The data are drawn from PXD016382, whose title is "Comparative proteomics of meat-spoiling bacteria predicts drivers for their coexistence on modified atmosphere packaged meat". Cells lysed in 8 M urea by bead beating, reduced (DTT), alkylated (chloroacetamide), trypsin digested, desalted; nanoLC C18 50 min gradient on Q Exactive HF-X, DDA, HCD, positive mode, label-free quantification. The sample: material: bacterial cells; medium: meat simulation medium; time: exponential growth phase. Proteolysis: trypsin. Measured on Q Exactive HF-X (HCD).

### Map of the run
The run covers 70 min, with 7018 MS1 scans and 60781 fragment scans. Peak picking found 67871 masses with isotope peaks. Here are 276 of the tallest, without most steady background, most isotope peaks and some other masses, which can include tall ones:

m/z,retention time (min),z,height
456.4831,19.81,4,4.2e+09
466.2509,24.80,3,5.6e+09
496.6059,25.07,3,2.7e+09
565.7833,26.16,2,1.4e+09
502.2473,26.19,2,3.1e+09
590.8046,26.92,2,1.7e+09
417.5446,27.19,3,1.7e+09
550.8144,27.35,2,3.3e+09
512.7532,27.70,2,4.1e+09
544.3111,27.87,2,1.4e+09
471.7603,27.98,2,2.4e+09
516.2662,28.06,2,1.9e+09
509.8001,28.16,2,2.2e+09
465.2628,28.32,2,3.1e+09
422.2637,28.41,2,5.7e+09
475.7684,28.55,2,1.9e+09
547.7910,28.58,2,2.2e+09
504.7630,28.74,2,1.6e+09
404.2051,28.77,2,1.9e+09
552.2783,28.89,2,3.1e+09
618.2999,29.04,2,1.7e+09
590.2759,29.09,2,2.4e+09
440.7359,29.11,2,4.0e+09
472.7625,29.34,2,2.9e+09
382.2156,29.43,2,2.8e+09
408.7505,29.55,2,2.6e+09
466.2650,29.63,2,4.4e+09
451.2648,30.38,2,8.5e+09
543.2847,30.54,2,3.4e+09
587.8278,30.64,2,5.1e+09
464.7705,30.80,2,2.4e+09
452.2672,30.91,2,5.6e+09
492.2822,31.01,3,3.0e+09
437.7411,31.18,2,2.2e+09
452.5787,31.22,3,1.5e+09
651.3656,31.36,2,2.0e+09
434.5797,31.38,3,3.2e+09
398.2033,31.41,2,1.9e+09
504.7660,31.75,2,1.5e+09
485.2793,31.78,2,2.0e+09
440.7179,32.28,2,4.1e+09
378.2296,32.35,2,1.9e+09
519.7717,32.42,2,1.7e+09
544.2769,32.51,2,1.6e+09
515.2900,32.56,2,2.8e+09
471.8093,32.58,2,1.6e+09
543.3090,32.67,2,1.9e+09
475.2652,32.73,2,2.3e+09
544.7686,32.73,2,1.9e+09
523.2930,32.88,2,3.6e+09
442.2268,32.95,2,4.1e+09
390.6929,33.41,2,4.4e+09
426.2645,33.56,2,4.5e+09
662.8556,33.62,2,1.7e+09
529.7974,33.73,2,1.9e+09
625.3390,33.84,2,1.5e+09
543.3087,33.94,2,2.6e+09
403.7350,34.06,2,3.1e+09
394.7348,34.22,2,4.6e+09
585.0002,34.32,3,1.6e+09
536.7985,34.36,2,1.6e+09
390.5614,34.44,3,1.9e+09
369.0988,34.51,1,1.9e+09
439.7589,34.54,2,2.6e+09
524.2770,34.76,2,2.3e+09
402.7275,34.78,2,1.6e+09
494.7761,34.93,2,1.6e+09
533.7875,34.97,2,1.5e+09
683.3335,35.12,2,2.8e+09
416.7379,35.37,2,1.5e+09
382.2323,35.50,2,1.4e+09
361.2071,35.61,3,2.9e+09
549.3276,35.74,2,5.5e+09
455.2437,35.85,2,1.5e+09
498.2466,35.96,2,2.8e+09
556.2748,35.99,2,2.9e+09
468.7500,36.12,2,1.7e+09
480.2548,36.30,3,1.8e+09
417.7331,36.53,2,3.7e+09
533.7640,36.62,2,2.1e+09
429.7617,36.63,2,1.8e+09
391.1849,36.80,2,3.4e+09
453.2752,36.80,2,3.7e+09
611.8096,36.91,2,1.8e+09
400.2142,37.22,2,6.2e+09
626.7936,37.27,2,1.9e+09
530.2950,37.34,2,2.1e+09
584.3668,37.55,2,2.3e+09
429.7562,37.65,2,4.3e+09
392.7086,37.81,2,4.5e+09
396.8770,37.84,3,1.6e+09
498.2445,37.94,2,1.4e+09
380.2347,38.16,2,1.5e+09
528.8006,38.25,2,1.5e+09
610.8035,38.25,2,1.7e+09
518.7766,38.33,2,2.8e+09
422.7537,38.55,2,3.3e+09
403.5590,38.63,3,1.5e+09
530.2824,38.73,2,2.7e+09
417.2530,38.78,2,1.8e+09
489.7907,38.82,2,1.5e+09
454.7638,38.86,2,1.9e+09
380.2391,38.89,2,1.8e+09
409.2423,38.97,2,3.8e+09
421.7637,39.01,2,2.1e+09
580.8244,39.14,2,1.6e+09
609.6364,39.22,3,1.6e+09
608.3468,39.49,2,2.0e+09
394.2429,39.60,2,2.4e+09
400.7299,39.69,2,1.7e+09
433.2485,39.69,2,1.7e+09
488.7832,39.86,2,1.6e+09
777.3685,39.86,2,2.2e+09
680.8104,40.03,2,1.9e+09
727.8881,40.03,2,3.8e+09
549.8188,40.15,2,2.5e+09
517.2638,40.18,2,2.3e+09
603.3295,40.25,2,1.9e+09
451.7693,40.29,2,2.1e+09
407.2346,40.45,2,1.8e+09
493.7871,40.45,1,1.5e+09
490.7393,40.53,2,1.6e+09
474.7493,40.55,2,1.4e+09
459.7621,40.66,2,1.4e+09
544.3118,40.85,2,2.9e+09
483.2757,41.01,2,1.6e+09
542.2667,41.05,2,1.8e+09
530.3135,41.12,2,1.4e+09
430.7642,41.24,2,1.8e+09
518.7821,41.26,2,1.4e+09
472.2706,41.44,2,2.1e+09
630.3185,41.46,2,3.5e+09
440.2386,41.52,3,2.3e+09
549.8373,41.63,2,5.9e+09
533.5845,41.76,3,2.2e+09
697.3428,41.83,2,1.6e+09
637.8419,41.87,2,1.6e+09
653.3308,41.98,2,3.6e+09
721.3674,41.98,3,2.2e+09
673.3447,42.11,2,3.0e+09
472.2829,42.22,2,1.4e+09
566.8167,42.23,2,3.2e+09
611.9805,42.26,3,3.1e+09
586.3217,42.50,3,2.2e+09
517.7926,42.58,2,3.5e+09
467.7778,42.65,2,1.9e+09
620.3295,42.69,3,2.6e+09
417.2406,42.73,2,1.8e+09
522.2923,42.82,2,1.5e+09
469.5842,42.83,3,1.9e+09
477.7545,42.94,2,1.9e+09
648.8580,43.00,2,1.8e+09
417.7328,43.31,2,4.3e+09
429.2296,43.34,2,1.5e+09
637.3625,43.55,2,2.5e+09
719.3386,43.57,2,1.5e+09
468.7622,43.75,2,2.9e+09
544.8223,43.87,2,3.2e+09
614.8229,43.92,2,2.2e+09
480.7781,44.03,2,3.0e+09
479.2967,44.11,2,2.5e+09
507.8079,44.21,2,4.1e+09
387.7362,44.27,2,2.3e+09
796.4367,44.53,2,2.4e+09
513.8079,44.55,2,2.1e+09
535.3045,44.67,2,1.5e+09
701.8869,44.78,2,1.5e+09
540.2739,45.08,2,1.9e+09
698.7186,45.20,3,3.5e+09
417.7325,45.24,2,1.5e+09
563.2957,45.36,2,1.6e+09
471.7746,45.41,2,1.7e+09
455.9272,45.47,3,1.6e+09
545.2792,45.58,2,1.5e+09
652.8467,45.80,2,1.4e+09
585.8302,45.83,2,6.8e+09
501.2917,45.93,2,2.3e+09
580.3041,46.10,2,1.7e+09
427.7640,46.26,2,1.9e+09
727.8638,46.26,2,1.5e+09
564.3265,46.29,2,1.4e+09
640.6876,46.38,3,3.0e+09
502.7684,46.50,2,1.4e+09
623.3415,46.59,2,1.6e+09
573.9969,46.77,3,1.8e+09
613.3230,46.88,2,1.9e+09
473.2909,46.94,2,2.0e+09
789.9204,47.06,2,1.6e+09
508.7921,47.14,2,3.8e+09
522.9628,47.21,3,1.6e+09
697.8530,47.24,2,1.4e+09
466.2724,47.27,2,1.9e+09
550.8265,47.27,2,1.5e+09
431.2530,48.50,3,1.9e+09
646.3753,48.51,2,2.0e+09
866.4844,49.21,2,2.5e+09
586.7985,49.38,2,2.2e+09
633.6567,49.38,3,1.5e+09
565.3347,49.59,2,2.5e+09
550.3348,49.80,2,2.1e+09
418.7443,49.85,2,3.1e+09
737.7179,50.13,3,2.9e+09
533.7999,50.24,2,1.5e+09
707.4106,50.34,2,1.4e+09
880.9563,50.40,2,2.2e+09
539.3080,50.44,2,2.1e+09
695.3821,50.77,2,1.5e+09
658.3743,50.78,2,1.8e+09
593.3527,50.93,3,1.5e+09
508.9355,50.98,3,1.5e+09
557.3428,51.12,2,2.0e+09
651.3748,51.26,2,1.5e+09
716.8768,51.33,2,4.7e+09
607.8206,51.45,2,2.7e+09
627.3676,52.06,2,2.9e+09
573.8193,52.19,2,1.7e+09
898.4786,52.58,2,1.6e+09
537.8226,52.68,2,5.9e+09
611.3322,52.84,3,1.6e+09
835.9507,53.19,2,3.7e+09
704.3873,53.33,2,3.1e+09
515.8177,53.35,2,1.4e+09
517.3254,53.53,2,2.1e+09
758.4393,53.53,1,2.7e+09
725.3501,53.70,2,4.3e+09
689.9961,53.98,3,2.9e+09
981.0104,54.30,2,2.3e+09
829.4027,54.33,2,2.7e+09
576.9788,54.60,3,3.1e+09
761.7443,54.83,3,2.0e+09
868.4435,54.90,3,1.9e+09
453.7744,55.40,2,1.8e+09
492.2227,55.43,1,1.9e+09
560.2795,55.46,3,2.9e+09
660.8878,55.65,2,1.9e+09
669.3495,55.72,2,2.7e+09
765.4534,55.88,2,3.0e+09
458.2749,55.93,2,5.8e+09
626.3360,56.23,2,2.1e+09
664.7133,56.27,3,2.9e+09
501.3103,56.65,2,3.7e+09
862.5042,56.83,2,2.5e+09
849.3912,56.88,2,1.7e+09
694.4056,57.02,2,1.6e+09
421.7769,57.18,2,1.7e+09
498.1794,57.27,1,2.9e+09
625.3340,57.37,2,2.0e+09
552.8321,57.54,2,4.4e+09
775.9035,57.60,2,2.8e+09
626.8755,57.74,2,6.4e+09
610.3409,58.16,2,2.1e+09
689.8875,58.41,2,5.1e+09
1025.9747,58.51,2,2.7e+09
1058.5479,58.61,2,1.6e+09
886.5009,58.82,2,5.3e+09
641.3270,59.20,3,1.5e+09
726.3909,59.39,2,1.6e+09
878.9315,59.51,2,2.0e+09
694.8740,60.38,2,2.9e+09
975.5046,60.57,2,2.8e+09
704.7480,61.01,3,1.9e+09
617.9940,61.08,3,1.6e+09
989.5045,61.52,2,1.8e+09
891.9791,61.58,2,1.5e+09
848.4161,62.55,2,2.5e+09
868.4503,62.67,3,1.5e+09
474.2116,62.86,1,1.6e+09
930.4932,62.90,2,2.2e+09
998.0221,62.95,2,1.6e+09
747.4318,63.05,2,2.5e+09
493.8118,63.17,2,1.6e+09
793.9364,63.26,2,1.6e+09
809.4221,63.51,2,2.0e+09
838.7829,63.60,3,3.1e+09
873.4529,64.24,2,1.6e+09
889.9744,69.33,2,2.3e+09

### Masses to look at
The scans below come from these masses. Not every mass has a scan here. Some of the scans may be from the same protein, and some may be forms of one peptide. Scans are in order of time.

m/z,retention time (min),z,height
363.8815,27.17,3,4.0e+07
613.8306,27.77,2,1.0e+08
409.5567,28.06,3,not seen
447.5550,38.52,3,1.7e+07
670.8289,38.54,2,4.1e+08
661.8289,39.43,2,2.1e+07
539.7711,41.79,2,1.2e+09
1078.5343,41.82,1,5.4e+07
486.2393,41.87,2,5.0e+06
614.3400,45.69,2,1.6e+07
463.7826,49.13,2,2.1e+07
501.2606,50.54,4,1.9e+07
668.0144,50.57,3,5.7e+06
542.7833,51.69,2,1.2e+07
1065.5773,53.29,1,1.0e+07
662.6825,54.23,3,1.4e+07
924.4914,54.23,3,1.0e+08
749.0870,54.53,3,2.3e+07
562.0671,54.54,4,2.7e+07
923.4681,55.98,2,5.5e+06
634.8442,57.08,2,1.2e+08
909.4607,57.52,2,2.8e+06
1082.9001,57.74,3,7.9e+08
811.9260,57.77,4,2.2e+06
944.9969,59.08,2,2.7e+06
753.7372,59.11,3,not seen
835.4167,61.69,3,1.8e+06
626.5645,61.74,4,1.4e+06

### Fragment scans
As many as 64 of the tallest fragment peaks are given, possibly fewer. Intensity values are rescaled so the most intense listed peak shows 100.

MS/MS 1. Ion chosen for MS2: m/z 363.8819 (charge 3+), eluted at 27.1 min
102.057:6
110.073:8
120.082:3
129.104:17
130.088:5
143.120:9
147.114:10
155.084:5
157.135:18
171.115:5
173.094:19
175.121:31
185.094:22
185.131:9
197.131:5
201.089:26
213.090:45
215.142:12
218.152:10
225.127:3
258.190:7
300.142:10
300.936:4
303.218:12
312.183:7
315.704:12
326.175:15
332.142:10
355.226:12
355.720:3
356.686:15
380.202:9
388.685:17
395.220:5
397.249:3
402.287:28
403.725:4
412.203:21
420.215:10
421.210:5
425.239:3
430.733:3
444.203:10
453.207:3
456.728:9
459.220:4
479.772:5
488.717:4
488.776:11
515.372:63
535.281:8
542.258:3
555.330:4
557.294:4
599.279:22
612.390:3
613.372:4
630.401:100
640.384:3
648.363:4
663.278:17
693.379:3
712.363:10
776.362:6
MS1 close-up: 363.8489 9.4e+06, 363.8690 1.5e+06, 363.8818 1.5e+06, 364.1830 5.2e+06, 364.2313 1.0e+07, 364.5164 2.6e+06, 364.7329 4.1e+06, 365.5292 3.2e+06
Suggested sequence: LGINHSLAHK
Certainty: 0.70
Also possible: LGINHSIAHK, probability 0.05
Mass alone cannot separate the I and L versions.
Fragment assignments for the leading candidate: 129.104 y1-H2O; 488.776 y9^2; 147.114 y1; 143.120 a2; 110.073 imm(H); 395.220 b8-NH3^2; 479.772 y9-H2O^2; 130.088 y1-NH3; 171.115 b2; 403.725 y7^2; 555.330 y5

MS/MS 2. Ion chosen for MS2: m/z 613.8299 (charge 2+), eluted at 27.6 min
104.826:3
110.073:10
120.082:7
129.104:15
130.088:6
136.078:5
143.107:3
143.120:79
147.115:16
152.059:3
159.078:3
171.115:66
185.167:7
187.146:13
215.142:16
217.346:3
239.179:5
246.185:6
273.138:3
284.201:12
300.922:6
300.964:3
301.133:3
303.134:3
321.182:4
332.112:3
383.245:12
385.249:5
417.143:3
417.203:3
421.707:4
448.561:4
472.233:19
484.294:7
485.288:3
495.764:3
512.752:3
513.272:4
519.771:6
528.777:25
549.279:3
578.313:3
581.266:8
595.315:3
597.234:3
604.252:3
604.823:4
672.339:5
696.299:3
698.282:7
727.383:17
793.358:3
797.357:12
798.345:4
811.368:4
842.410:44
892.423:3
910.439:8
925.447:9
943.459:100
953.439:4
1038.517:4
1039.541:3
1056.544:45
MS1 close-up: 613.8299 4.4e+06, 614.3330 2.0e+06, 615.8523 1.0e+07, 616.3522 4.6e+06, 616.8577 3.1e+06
Suggested sequence: AVITDDQTHVK
Certainty: 0.99
Fragment assignments: 943.459 y8; 143.120 a2; 171.115 b2; 1056.544 y9; 842.410 y7; 528.777 y9^2; 472.233 y8^2; 727.383 y6; 147.115 y1; 215.142 int. IT; 129.104 y1-H2O; 187.146 int. IT-CO; 284.201 b3; 383.245 y3; 110.073 imm(H); 925.447 y8-H2O; 484.294 y4; 130.088 y1-NH3; 246.185 y2; 519.771 y9-H2O^2; 385.249 b4; 421.707 y7^2; 604.823 precursor-H2O^2; 578.313 y10^2; 332.112 int. TDD

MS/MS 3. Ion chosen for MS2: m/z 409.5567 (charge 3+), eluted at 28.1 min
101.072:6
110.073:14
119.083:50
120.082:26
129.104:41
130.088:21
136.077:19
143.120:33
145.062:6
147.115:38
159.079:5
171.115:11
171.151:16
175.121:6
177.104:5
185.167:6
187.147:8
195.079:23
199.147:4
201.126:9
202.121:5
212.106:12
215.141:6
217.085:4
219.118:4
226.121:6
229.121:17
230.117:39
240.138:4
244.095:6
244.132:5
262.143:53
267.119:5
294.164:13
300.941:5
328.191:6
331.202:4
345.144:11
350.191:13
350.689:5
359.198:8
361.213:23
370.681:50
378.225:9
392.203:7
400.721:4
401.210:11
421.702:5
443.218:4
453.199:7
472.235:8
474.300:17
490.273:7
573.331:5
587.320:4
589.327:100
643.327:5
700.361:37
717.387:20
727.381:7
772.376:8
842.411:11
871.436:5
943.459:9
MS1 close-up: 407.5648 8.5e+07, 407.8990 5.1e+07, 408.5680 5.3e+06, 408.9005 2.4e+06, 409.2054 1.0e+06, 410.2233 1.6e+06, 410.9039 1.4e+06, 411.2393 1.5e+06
Same neutral mass as scan 2, at another charge and at about the same time. Shared peaks include that scan's b2, y1, y6, y7, y8 and y8^2.
Suggested sequence: AVITDDQTHVK
Certainty: 0.85
Fragment assignments: 129.104 y1-H2O; 147.115 y1; 143.120 a2; 130.088 y1-NH3; 110.073 imm(H); 842.411 y7; 171.115 b2; 943.459 y8; 472.235 y8^2; 727.381 y6; 101.072 imm(Q)

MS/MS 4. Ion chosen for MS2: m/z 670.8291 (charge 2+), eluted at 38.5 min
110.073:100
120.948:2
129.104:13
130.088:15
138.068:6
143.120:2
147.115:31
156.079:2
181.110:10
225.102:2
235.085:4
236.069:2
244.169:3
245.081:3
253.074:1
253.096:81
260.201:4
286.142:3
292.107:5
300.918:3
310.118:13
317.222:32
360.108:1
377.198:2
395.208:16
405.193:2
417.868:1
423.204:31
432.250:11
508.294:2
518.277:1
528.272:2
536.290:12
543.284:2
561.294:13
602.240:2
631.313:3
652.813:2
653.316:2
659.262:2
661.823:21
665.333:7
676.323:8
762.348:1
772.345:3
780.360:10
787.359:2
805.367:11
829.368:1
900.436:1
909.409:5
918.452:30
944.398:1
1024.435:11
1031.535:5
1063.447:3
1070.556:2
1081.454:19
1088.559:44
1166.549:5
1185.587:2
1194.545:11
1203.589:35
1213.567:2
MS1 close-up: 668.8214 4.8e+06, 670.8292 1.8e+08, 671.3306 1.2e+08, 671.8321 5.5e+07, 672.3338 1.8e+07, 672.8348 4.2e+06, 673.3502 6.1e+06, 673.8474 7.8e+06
Suggested sequence: HDGILEDEDGIK
Certainty: 0.99
Fragment assignments: 110.073 imm(H); 253.096 b2; 1088.559 y10; 1203.589 y11; 317.222 y3; 423.204 b4; 147.115 y1; 918.452 y8; 661.823 precursor-H2O^2; 1081.454 b10; 395.208 a4; 130.088 y1-NH3; 310.118 b3; 561.294 y5; 129.104 y1-H2O; 536.290 b5; 1024.435 b9; 805.367 y7; 1194.545 b11; 432.250 y4; 780.360 b7; 676.323 y6; 665.333 b6; 1031.535 y9; 292.107 b3-H2O; 909.409 b8; 1166.549 a11; 235.085 b2-H2O; 260.201 y2; 286.142 int. DGI; 245.081 int. ED; 1063.447 b10-H2O; 508.294 a5; 543.284 y5-H2O; 405.193 b4-H2O; 787.359 y7-H2O; 1070.556 y10-H2O; 225.102 a2; 1185.587 y11-H2O; 762.348 b7-H2O; 518.277 b5-H2O; 360.108 int. DED; 900.436 y8-H2O

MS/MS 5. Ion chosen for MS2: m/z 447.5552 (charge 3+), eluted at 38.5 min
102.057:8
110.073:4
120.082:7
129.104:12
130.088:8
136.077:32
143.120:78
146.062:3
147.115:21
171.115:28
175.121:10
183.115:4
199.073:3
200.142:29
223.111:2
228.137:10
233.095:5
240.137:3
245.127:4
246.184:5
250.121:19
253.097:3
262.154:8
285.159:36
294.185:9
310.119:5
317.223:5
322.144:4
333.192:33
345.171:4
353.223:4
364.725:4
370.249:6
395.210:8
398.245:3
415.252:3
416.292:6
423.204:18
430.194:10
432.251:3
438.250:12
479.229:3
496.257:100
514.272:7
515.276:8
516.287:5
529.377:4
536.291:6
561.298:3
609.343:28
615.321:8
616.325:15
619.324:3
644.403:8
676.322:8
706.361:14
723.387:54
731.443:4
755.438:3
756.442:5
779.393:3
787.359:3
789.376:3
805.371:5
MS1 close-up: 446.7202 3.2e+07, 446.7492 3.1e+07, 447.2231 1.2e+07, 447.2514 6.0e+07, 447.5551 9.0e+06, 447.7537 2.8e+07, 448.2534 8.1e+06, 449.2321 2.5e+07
The same neutral mass as scan 4, at another charge and at about the same time. Recurring here: scan 4's b4, b5, y1, y3, y4, y5, y6 and y7.
Suggested sequence: HDGILEDEDGIK
Certainty: 0.90
Fragment assignments: 147.115 y1; 423.204 b4; 129.104 y1-H2O; 395.210 a4; 130.088 y1-NH3; 676.322 y6; 102.057 imm(E); 536.291 b5; 317.223 y3; 310.119 b3; 805.371 y7; 110.073 imm(H); 787.359 y7-H2O; 253.097 b2; 561.298 y5; 432.251 y4

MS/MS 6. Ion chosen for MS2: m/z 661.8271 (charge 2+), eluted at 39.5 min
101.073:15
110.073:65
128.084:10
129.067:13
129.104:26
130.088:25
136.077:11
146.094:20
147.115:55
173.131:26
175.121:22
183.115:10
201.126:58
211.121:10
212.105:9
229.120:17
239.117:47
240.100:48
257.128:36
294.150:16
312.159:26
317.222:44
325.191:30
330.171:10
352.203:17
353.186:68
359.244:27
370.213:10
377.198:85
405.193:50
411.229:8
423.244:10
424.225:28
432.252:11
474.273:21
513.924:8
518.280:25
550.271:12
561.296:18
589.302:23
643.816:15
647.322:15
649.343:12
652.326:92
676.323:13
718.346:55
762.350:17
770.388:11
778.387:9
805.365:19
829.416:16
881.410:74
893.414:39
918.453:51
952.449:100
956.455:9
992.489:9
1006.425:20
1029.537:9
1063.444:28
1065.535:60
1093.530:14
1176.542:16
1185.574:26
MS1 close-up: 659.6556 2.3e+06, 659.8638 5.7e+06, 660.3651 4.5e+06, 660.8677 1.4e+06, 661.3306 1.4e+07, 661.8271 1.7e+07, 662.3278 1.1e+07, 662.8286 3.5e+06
Against scan 4, this peptide measures about 18.00 Da lighter. Shared peaks include that scan's y1, y3, y4, y5, y6, y7 and y8. Moved by the same mass: that scan's b4 to 405.193, b5 to 518.280, b6 to 647.322, b7 to 762.350, b9 to 1006.425.
Suggested sequence: HD(-h2o)GILEDEDGIK
Certainty: 0.85
Fragment assignments: 377.198 a4; 110.073 imm(H); 147.115 y1; 918.453 y8; 405.193 b4; 317.222 y3; 1063.444 b10; 129.104 y1-H2O; 1185.574 y11; 518.280 b5; 130.088 y1-NH3; 1006.425 b9; 805.365 y7; 561.296 y5; 762.350 b7; 1176.542 b11; 647.322 b6; 676.323 y6; 432.252 y4
Another precursor seems to contribute: QQIAYEDDALR (2+, m/z 661.32): 175.121 y1; 257.128 b2; 359.244 y3; 370.213 b3; 474.273 y4; 589.302 y5; 718.346 y6; 881.410 y7; 952.449 y8; 1065.535 y9

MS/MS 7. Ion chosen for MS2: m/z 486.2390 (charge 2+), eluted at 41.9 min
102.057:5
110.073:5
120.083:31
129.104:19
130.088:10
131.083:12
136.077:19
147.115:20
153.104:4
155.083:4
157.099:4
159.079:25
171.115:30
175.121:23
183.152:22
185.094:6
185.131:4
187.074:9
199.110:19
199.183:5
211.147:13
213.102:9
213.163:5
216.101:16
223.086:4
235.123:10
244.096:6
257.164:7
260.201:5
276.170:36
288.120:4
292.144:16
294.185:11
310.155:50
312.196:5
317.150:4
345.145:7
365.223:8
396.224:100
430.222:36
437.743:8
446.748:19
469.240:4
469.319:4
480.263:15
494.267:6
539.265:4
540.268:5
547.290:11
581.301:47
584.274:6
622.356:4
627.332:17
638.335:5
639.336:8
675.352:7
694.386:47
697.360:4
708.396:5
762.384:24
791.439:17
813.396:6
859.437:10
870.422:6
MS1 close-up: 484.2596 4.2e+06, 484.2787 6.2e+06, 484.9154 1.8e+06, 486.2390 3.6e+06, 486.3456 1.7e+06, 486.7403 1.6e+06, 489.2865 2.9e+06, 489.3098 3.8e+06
Suggested sequence: TGGEFGLPHG
Certainty: 0.99
Fragment assignments: 310.155 y3; 120.083 imm(F); 159.079 b2; 627.332 y6; 216.101 b3; 292.144 y3-H2O; 480.263 y5; 131.083 a2; 213.102 y2; 345.145 b4; 244.096 int. GGE; 813.396 y8; 870.422 y9; 110.073 imm(H); 102.057 imm(E); 317.150 a4

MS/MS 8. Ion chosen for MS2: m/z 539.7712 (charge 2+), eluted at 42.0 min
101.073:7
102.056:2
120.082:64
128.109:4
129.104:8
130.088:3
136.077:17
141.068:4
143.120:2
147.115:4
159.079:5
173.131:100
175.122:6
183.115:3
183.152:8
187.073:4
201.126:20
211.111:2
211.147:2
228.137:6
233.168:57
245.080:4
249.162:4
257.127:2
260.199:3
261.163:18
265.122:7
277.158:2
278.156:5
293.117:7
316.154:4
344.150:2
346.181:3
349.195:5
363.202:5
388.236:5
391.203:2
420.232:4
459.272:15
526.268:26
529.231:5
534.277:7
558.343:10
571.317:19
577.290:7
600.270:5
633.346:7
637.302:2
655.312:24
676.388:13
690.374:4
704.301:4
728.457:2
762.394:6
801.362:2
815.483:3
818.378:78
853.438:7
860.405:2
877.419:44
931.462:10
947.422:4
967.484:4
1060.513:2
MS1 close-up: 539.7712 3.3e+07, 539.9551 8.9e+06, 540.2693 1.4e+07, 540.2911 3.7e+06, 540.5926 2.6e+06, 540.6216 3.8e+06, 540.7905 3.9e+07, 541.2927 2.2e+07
Suggested sequence: FLYEYSTR
Certainty: 0.99
Fragment assignments: 818.378 y6; 120.082 imm(F); 233.168 a2; 526.268 y4; 655.312 y5; 261.163 b2; 136.077 imm(Y); 931.462 y7; 293.117 int. YE; 265.122 int. YE-CO; 175.122 y1; 363.202 y3; 249.162 int. LY-CO; 102.056 imm(E); 637.302 y5-H2O; 277.158 int. LY
Another precursor seems to contribute: KMADEEVSGLVAVNR (3+, m/z 539.96): 388.236 y3; 459.272 y4; 558.343 y5; 704.301 b6; 815.483 y8; 947.422 b9; 1060.513 b10

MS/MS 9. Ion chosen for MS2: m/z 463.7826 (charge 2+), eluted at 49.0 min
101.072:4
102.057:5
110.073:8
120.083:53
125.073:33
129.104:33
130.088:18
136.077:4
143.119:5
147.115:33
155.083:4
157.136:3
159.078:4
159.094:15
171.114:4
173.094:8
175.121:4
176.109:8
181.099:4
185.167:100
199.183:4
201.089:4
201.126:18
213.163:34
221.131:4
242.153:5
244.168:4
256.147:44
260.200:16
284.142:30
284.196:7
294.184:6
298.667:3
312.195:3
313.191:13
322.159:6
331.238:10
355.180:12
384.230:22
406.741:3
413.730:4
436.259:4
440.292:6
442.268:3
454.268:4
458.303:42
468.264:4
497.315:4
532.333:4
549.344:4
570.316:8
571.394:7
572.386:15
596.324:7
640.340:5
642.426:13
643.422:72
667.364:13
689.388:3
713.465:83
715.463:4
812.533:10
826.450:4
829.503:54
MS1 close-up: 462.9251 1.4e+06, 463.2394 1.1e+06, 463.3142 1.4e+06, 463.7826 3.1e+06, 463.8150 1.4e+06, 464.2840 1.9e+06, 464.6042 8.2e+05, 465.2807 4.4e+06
Suggested sequence: PWALQAIK
Certainty: 0.99
Fragment assignments: 643.422 y6; 829.503 y7; 256.147 a2; 147.115 y1; 129.104 y1-H2O; 284.142 b2; 384.230 int. ALQA; 130.088 y1-NH3; 260.200 y2; 572.386 y5; 159.094 imm(W); 667.364 b6; 313.191 int. ALQ; 355.180 b3; 331.238 y3; 596.324 b5; 468.264 b4; 101.072 imm(Q); 442.268 y4-NH3; 406.741 y7-NH3^2

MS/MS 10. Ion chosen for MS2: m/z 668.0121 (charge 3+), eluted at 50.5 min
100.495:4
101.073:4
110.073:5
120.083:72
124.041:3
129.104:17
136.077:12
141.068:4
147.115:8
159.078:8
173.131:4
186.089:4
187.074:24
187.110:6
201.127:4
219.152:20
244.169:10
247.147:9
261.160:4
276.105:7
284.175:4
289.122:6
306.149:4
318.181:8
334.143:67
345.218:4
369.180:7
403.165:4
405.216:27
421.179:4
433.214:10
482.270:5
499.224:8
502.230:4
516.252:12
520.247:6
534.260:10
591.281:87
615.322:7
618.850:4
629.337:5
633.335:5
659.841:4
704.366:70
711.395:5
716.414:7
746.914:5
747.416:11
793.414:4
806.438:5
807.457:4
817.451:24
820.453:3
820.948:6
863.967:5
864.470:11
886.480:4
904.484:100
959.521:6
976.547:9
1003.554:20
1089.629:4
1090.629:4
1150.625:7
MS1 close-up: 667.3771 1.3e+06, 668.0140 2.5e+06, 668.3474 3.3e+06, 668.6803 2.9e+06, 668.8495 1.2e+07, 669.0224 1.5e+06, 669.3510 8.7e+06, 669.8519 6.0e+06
Suggested sequence: AGM(ox)SFANAFLGINHSLAHK
Certainty: 0.98
Fragment assignments: 120.083 imm(F); 129.104 y1-H2O; 976.547 y9; 147.115 y1; 276.105 b3; 820.948 y15^2 iso1; 959.521 y9-NH3; 746.914 y14^2; 863.967 y16^2; 711.395 y13^2; 110.073 imm(H); 806.438 y7; 101.073 a2; 1090.629 y10 iso1; 618.850 y11^2; 1089.629 y10; 284.175 y2; 820.453 y15^2

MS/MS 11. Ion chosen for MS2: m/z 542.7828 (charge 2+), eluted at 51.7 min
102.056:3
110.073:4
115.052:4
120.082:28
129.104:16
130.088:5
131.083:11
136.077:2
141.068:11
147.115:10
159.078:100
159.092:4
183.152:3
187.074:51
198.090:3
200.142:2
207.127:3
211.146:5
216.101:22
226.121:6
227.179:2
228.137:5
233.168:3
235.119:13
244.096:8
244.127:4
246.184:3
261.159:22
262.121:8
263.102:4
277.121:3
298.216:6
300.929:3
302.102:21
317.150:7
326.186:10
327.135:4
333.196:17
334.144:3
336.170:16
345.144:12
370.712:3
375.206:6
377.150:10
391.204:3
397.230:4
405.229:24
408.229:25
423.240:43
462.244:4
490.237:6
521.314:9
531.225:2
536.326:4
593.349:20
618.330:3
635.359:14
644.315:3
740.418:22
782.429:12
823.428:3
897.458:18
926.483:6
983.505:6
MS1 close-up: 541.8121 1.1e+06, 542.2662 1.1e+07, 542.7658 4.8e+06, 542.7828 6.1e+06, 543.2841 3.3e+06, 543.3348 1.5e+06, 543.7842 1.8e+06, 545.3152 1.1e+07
Compared with scan 7, the neutral mass is about 113.09 Da heavier. The peaks in common include that scan's b2, b3 and b4. Shifted by that mass: scan 7's y2 to 326.186 (y3 here), y3 to 423.240 (y4 here), y5 to 593.349 (y6 here), y6 to 740.418 (y7 here), y8 to 926.483 (y9 here).
Suggested sequence: TGGEFGLPHGL
Certainty: 0.99
Fragment assignments: 159.078 b2; 187.074 int. GE; 423.240 y4; 120.082 imm(F); 405.229 y4-H2O; 740.418 y7; 216.101 b3; 593.349 y6; 235.119 int. PH; 345.144 b4; 141.068 b2-H2O; 131.083 a2; 326.186 y3; 244.096 int. GGE; 317.150 a4; 926.483 y9; 983.505 y10; 211.146 int. LP; 327.135 b4-H2O; 115.052 int. GG; 110.073 imm(H); 536.326 y5; 370.712 y7^2; 334.144 int. GEF; 207.127 int. PH-CO; 102.056 imm(E); 198.090 b3-H2O; 277.121 int. EF; 183.152 int. LP-CO; 644.315 b7-H2O; 531.225 b6-H2O

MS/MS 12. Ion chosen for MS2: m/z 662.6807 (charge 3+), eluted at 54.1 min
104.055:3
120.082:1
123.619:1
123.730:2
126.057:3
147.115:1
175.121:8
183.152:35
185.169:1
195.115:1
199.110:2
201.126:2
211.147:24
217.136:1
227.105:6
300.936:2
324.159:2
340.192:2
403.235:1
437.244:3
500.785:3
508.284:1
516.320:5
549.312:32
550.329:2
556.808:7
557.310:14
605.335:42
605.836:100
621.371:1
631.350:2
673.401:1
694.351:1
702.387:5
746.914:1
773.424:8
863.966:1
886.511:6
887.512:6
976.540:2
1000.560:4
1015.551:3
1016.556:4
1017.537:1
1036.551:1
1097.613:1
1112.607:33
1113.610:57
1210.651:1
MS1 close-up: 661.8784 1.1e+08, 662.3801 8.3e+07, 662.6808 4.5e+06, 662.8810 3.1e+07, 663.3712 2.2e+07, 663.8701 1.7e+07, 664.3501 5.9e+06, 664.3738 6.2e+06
Suggested sequence: AGMSFANAFLGINHSLAHK
Certainty: 0.45
Fragment assignments: 702.387 y13-H2O^2; 104.055 imm(M); 976.540 y9; 147.115 y1; 746.914 y14^2; 120.082 imm(F); 863.966 y16^2

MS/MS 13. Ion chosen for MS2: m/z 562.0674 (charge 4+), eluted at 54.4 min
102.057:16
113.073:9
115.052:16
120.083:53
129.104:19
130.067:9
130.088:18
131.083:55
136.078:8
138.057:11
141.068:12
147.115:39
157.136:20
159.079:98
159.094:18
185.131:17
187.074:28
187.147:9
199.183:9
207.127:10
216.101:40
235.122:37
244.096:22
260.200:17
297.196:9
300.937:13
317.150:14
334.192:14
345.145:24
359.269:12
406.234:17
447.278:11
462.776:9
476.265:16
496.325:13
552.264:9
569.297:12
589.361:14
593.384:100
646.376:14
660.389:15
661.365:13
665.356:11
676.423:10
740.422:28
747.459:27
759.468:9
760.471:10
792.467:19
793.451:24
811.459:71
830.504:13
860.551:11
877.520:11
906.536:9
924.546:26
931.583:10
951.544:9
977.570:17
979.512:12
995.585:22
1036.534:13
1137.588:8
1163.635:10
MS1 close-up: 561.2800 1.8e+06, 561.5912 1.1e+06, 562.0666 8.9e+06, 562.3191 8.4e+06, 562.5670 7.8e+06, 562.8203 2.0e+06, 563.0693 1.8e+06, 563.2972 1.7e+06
Against scan 11, the neutral mass is about 1160.69 Da heavier. Recurring here: scan 11's b2, b3 and b4.
Suggested sequence: TGGEFGLPHGLAIAIAM(ox)PHVIK
Certainty: 0.99
Fragment assignments: 593.384 y5; 159.079 b2; 811.459 y7; 131.083 a2; 120.083 imm(F); 216.101 b3; 147.115 y1; 235.122 int. PH; 187.074 int. GE; 740.422 y6; 747.459 y7-CH4SO; 924.546 y8; 345.145 b4; 244.096 int. GGE; 995.585 y9; 157.136 int. LA-CO; 792.467 y15^2; 129.104 y1-H2O; 130.088 y1-NH3; 185.131 int. LA; 260.200 y2; 406.234 y7^2; 115.052 int. GG; 476.265 int. PHGLA; 102.057 imm(E); 317.150 a4; 334.192 int. PHV; 359.269 y3; 569.297 b12^2; 141.068 b2-H2O; 877.520 y17^2; 860.551 y8-CH4SO; 447.278 int. PHVI; 207.127 int. PH-CO; 676.423 y6-CH4SO; 760.471 y15-CH4SO^2; 931.583 y9-CH4SO; 297.196 y5^2; 462.776 y8^2; 1137.588 b12

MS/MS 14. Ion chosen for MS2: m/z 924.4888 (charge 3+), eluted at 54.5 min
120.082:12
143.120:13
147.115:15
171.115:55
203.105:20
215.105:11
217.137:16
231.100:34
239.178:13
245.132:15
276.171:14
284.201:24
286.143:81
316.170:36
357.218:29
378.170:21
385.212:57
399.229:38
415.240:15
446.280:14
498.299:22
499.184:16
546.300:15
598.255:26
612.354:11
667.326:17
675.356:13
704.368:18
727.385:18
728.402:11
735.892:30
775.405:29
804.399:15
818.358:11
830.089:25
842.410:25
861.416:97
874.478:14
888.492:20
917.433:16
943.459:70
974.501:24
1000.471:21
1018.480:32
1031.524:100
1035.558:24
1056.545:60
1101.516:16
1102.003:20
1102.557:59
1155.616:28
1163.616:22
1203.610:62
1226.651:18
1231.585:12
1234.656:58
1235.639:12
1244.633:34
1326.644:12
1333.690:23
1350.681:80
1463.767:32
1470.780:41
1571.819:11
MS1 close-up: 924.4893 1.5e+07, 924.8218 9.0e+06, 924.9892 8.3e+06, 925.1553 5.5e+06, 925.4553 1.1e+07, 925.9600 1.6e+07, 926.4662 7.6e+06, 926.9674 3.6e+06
Compared with scan 3, this peptide measures about 1544.80 Da heavier. Recurring here: scan 3's y1, y6, y7 and y8. Moved by the same mass, divided by the ion's charge: scan 3's y8^2 to 1244.633 (y24^2 here).
Suggested sequence: VAIPTTSGTGSEVTPFAVITDDQTHVK
Certainty: 0.90
Fragment assignments: 943.459 y8; 1056.545 y9; 171.115 b2; 1470.780 y13; 316.170 int. PFA; 1244.633 y24^2; 735.892 y13^2; 1155.616 y10; 830.089 y24^3; 842.410 y7; 284.201 b3; 727.385 y6; 1226.651 y11; 415.240 int. PFAV; 147.115 y1; 143.120 a2; 120.082 imm(F); 612.354 y5; 1571.819 y14

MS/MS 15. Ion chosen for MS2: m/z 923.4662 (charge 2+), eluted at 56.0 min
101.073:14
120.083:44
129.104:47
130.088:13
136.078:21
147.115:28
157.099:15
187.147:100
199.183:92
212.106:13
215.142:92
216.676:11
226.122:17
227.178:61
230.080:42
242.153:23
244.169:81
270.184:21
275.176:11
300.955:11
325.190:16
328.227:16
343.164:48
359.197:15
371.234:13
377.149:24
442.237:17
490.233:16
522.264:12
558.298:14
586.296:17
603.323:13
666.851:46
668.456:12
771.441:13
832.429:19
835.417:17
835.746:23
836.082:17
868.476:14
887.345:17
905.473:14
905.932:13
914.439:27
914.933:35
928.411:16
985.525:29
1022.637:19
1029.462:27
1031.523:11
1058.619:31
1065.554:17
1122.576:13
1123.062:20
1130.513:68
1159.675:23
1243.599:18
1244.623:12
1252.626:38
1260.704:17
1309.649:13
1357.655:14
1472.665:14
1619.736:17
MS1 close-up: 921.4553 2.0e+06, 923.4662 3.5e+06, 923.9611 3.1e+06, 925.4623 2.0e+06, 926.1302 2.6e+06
Suggested sequence: LIFDNLTTS(fo)YQYDPK
Certainty: 0.85
Fragment assignments: 199.183 a2; 244.169 y2; 1130.513 y9; 227.178 b2; 343.164 int. DNL; 129.104 y1-H2O; 120.083 imm(F); 147.115 y1; 1029.462 y8; 377.149 int. FDN; 136.078 imm(Y); 1243.599 y10; 1619.736 y13; 586.296 b5-NH3; 928.411 y7; 490.233 int. IFDN; 359.197 y3; 1357.655 y11; 101.073 imm(Q); 1472.665 y12; 603.323 b5; 130.088 y1-NH3; 522.264 y4

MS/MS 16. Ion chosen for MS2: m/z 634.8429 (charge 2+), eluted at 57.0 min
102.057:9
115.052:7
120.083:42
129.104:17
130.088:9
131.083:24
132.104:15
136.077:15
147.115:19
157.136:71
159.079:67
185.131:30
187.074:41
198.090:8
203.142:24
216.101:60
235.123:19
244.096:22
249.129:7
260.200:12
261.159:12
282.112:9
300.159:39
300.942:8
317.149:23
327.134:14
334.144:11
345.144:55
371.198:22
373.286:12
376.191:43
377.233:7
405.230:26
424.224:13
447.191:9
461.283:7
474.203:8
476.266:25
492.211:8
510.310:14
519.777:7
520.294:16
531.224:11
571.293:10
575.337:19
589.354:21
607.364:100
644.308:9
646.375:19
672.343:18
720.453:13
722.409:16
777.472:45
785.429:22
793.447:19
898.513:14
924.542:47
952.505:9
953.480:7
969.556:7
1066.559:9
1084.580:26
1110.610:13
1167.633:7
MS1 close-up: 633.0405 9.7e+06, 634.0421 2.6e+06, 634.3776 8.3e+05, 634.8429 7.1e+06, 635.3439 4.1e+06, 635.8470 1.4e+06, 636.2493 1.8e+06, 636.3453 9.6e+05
Compared with scan 11, this peptide measures about 184.12 Da heavier. The peaks in common include that scan's b2, b3 and b4. Shifted by that mass: scan 11's y3 to 510.310 (y5 here), y4 to 607.364 (y6 here), y5 to 720.453 (y7 here), y6 to 777.472 (y8 here), y7 to 924.542 (y9 here).
Suggested sequence: TGGEFGLPHGLAI
Certainty: 0.99
Fragment assignments: 607.364 y6; 159.079 b2; 216.101 b3; 345.144 b4; 924.542 y9; 777.472 y8; 120.083 imm(F); 187.074 int. GE; 185.131 y2-H2O; 405.230 int. GLPH; 476.266 int. PHGLA; 203.142 y2; 131.083 a2; 317.149 a4; 244.096 int. GGE; 235.123 int. PH; 132.104 y1; 327.134 b4-H2O; 510.310 y5; 1110.610 y11; 720.453 y7; 531.224 b6-H2O; 334.144 int. GEF; 644.308 b7-H2O; 102.057 imm(E); 492.211 b5; 474.203 b5-H2O; 198.090 b3-H2O; 1167.633 y12; 115.052 int. GG

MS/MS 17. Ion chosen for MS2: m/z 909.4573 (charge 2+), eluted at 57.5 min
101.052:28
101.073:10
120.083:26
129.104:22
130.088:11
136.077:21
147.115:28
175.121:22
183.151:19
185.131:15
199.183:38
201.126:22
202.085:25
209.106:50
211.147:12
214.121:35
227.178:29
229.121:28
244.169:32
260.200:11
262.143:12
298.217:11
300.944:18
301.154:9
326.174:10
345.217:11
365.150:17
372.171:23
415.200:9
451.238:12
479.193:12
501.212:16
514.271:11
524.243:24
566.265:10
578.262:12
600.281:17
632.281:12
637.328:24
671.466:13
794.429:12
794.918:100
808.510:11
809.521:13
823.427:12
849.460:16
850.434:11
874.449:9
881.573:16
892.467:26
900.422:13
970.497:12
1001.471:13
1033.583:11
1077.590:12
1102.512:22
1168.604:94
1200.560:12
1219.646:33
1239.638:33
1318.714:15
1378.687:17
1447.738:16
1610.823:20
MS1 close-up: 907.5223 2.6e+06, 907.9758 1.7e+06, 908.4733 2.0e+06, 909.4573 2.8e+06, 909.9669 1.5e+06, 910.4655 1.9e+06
Against scan 15, this peptide measures about 28.02 Da lighter. Recurring here: scan 15's b2, y1 and y2. Moved by the same mass: scan 15's y9 to 1102.512.
Suggested sequence: LIFDNLTTSYQYDPK
Certainty: 0.90
Fragment assignments: 1168.604 b10; 199.183 a2; 244.169 y2; 227.178 b2; 147.115 y1; 120.083 imm(F); 1102.512 y9; 129.104 y1-H2O; 136.077 imm(Y); 1001.471 y8; 900.422 y7; 130.088 y1-NH3; 101.073 imm(Q)

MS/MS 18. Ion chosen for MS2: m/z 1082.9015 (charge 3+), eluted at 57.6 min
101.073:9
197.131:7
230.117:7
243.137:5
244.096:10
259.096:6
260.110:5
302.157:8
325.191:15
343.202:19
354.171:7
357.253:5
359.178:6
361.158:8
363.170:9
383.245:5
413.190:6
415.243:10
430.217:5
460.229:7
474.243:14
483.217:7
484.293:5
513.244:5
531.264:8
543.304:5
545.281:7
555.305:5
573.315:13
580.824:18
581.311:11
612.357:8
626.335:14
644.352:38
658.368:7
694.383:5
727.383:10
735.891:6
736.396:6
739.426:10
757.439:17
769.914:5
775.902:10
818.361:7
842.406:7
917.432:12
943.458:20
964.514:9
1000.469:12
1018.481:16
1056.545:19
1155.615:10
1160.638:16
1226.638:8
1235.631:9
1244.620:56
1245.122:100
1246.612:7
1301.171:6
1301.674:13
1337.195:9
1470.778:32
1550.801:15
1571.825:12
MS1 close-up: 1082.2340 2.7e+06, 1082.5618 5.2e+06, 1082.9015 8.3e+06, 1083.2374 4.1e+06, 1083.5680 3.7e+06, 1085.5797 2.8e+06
Suggested sequence: LTQMVAIPTTSGTGSEVTPFAVITDDQTHVK isolated at M+2
Certainty: 0.99
Fragment assignments: 1245.122 y24^2 iso1; 1244.620 y24^2; 644.352 b6; 1470.778 y13; 943.458 y8; 1056.545 y9; 343.202 b3; 757.439 b7; 325.191 b3-H2O; 626.335 b6-H2O; 474.243 b4; 573.315 b5; 1301.674 y25^2 iso1; 1571.825 y14; 727.383 y6; 244.096 int. DQ; 415.243 int. MVAI; 739.426 b7-H2O; 1155.615 y10; 101.073 imm(Q); 1235.631 y24-H2O^2; 612.357 y5; 361.158 int. TQM; 302.157 int. MVA; 460.229 int. TQMV; 842.406 y7; 230.117 int. TQ; 197.131 b2-H2O; 736.396 y13^2 iso1; 359.178 int. QMV; 1301.171 y25^2; 735.891 y13^2; 383.245 y3; 555.305 b5-H2O; 430.217 int. QMVA; 484.293 y4; 260.110 int. QM

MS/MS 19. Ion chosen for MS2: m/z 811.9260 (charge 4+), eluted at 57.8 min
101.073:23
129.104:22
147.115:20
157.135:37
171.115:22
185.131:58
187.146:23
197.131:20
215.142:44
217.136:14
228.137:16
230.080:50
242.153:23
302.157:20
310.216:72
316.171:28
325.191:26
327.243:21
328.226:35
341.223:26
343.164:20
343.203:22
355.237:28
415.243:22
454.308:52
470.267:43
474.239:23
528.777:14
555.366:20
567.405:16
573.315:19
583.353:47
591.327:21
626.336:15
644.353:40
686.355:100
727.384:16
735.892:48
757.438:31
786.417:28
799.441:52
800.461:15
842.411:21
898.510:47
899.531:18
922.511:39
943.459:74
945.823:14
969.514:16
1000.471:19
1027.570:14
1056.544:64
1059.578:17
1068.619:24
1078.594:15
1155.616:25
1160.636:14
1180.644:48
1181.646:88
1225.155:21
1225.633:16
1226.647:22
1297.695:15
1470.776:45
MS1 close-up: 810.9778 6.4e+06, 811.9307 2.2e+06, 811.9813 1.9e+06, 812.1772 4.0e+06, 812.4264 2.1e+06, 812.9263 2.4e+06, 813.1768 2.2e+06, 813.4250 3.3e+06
Relative to scan 14, the neutral mass is about 473.23 Da heavier. The peaks in common include that scan's y6, y7, y8, y9, y10, y11, y13 and y13^2. Moved by the same mass: scan 14's b2 to 644.353 (b6 here), b3 to 757.438 (b7 here).
Suggested sequence: LTQMVAIPTTSGTGSEVTPFAVITDDQTHVK
Certainty: 0.99
Fragment assignments: 943.459 y8; 1056.544 y9; 735.892 y13^2; 1470.776 y13; 215.142 b2; 644.353 b6; 757.438 b7; 786.417 y14^2; 316.171 int. PFA; 325.191 b3-H2O; 1155.616 y10; 101.073 imm(Q); 187.146 a2; 474.239 b4; 1226.647 y11; 129.104 y1-H2O; 415.243 int. MVAI; 343.203 b3; 842.411 y7; 302.157 int. MVA; 147.115 y1; 197.131 b2-H2O; 573.315 b5; 727.384 y6; 626.336 b6-H2O; 528.777 y9^2

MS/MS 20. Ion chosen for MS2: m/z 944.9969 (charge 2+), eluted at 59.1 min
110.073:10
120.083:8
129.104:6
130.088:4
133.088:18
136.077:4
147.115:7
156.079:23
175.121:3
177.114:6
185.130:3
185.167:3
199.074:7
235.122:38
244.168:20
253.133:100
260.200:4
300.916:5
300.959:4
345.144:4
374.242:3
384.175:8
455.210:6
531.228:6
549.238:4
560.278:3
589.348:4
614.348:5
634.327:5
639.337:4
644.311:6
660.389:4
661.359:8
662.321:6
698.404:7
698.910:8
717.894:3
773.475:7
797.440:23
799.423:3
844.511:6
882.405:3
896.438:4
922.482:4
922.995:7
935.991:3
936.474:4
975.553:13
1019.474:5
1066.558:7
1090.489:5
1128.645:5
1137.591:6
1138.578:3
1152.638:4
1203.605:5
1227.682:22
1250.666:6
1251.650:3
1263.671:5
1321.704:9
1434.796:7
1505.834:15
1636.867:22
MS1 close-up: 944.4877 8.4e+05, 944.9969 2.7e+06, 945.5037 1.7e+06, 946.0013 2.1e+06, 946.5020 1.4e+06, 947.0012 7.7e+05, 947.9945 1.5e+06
Relative to scan 13, this peptide measures about 356.26 Da lighter. The peaks in common include that scan's b4 and b12. Shifted by that mass, divided by the ion's charge: that scan's y9 to 639.337 (y6 here), y15^2 to 614.348 (y12^2 here).
Suggested sequence: TGGEFGLPHGLAIAIAMPH
Certainty: 0.99
Fragment assignments: 253.133 y2; 235.122 y2-H2O; 156.079 y1; 1636.867 b17; 1227.682 y12; 1505.834 b16; 110.073 imm(H); 1321.704 b14; 661.359 b14^2; 120.083 imm(F); 384.175 y3; 1434.796 b15; 1066.558 b11; 1137.591 b12; 644.311 b7-H2O; 531.228 b6-H2O; 455.210 y4; 662.321 b7; 1250.666 b13; 614.348 y12^2; 634.327 a7; 549.238 b6; 896.438 b9; 639.337 y6; 345.144 b4; 935.991 precursor-H2O^2; 185.130 int. LA; 717.894 b15^2

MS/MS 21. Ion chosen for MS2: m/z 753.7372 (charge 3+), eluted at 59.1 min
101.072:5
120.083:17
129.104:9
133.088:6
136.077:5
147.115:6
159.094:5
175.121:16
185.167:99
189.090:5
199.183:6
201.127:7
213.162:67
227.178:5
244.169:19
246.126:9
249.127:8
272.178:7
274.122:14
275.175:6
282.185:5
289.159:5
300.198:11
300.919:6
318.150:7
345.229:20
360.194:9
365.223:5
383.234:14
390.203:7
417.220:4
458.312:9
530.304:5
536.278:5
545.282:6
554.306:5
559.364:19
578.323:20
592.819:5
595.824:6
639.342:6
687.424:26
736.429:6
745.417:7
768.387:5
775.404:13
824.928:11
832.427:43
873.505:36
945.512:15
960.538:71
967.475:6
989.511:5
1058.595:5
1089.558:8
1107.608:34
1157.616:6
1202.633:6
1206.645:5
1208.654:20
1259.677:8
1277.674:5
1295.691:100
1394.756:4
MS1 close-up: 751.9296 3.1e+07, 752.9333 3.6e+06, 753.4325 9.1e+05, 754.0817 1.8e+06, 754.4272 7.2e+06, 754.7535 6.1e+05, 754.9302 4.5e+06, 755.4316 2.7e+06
Suggested sequence: (pyro)-QM(ox)AAFKPDTVILLGGGSALDAGK
Certainty: 0.90
Fragment assignments: 832.427 y10; 120.083 imm(F); 945.512 y11; 775.404 y9; 129.104 y1-H2O; 390.203 y4; 147.115 y1; 275.175 y3; 1058.595 y12; 101.072 imm(Q)

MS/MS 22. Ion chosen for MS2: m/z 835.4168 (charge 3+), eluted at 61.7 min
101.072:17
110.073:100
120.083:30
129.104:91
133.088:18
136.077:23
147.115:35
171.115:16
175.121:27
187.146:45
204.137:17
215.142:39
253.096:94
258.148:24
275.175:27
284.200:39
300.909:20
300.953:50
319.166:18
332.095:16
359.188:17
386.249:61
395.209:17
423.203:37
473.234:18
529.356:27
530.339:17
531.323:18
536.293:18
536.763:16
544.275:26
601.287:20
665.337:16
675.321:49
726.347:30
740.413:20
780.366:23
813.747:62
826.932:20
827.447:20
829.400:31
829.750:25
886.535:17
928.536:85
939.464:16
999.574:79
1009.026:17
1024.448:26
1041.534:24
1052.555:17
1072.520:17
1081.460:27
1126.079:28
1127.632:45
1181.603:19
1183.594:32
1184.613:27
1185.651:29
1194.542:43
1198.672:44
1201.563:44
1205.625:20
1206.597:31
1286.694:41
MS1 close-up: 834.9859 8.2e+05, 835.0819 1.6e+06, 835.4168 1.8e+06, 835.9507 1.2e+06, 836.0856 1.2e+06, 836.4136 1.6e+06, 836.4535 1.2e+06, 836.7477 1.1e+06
Suggested sequence: HDGILEDEDGIKELFM(ox)ELQQK isolated at M+1
Certainty: 0.99
Fragment assignments: 110.073 imm(H); 253.096 b2; 129.104 y1-H2O; 813.747 precursor-CH4SO^3; 1194.542 b11; 284.200 int. GIL; 423.203 b4; 147.115 y1; 1183.594 y20^2; 829.400 precursor-NH3^3; 120.083 imm(F); 726.347 b13^2; 1126.079 y19^2; 275.175 y2; 1081.460 b10; 1024.448 b9; 258.148 y2-NH3; 780.366 b7; 740.413 y12^2; 1181.603 y9; 536.293 b5; 101.072 imm(Q); 395.209 a4; 1052.555 y8; 939.464 y7; 665.337 b6

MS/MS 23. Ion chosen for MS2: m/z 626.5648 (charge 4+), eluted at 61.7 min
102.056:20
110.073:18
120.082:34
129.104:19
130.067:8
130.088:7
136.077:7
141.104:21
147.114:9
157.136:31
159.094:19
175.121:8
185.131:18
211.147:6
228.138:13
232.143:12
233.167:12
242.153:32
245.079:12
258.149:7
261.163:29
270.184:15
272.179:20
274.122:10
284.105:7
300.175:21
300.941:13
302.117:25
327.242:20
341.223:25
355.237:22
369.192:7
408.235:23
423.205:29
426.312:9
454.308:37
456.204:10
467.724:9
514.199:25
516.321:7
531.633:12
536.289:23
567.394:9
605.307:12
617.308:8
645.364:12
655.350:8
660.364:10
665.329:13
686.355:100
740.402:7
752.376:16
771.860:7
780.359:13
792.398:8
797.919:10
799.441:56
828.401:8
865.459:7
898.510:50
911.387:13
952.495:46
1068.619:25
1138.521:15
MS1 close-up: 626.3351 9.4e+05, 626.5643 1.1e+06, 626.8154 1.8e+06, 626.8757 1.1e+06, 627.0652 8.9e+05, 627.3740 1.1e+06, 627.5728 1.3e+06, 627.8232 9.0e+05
Relative to scan 5, the neutral mass is about 1162.59 Da heavier. Shared peaks include that scan's b4, b5 and y1.
Suggested sequence: HDGILEDEDGIKELFM(ox)ELQQK
Certainty: 0.99
Fragment assignments: 120.082 imm(F); 423.205 b4; 536.289 b5; 102.056 imm(E); 129.104 y1-H2O; 110.073 imm(H); 780.359 b7; 665.329 b6; 645.364 y5; 797.919 y13^2; 147.114 y1; 655.350 y10^2; 792.398 y6; 740.402 y12^2; 516.321 y4; 258.149 y2-NH3; 130.088 y1-NH3
Another precursor seems to contribute: AIGLVIPELDGR (2+, m/z 626.87): 175.121 y1; 185.131 b2; 232.143 y2; 242.153 b3; 355.237 b4; 454.308 b5; 567.394 b6; 686.355 y6; 799.441 y7; 898.510 y8; 1068.619 y10

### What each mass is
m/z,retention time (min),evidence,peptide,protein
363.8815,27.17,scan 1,LGINHSLAHK (uncertain),"adhE, if the peptide is right"
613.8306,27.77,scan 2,AVITDDQTHVK,adhE
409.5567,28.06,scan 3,AVITDDQTHVK,adhE
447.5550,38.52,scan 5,HDGILEDEDGIK,adhE
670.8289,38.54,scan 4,HDGILEDEDGIK,adhE
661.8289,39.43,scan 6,HD(-h2o)GILEDEDGIK,adhE
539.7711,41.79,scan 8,FLYEYSTR,adhE
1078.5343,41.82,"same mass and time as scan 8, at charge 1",FLYEYSTR,adhE
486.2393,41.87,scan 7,TGGEFGLPHG,adhE
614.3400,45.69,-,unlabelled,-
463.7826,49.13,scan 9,PWALQAIK,adhE
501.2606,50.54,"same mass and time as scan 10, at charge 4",AGM(ox)SFANAFLGINHSLAHK,adhE
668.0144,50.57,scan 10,AGM(ox)SFANAFLGINHSLAHK,adhE
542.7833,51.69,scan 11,TGGEFGLPHGL,adhE
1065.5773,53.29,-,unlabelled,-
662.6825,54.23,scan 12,AGMSFANAFLGINHSLAHK (only a guess),"adhE, if the peptide is right"
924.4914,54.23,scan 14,VAIPTTSGTGSEVTPFAVITDDQTHVK,adhE
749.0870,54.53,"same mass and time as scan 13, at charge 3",TGGEFGLPHGLAIAIAM(ox)PHVIK,adhE
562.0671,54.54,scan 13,TGGEFGLPHGLAIAIAM(ox)PHVIK,adhE
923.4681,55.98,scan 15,LIFDNLTTS(fo)YQYDPK,adhE
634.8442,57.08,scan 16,TGGEFGLPHGLAI,adhE
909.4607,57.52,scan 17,LIFDNLTTSYQYDPK,adhE
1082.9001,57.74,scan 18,LTQMVAIPTTSGTGSEVTPFAVITDDQTHVK isolated at M+2,adhE
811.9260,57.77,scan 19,LTQMVAIPTTSGTGSEVTPFAVITDDQTHVK,adhE
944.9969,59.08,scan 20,TGGEFGLPHGLAIAIAMPH,adhE
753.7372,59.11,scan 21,(pyro)-QM(ox)AAFKPDTVILLGGGSALDAGK,adhE
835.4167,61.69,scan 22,HDGILEDEDGIKELFM(ox)ELQQK isolated at M+1,adhE
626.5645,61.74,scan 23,HDGILEDEDGIKELFM(ox)ELQQK,adhE

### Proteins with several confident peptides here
- Scans 2, 3, 4, 5, 6, 7, 8, 9, 10, 11, 13, 14, 15, 16, 17, 18, 19, 20, 21, 22 and 23: 15 peptides of Aldehyde-alcohol dehydrogenase (adhE, A0ABS7V234). These scans cover residues 554-576, 580-608, 624-654, 708-730 and 750-790 of its 900 residues. Scans 1 and 12 may belong here too.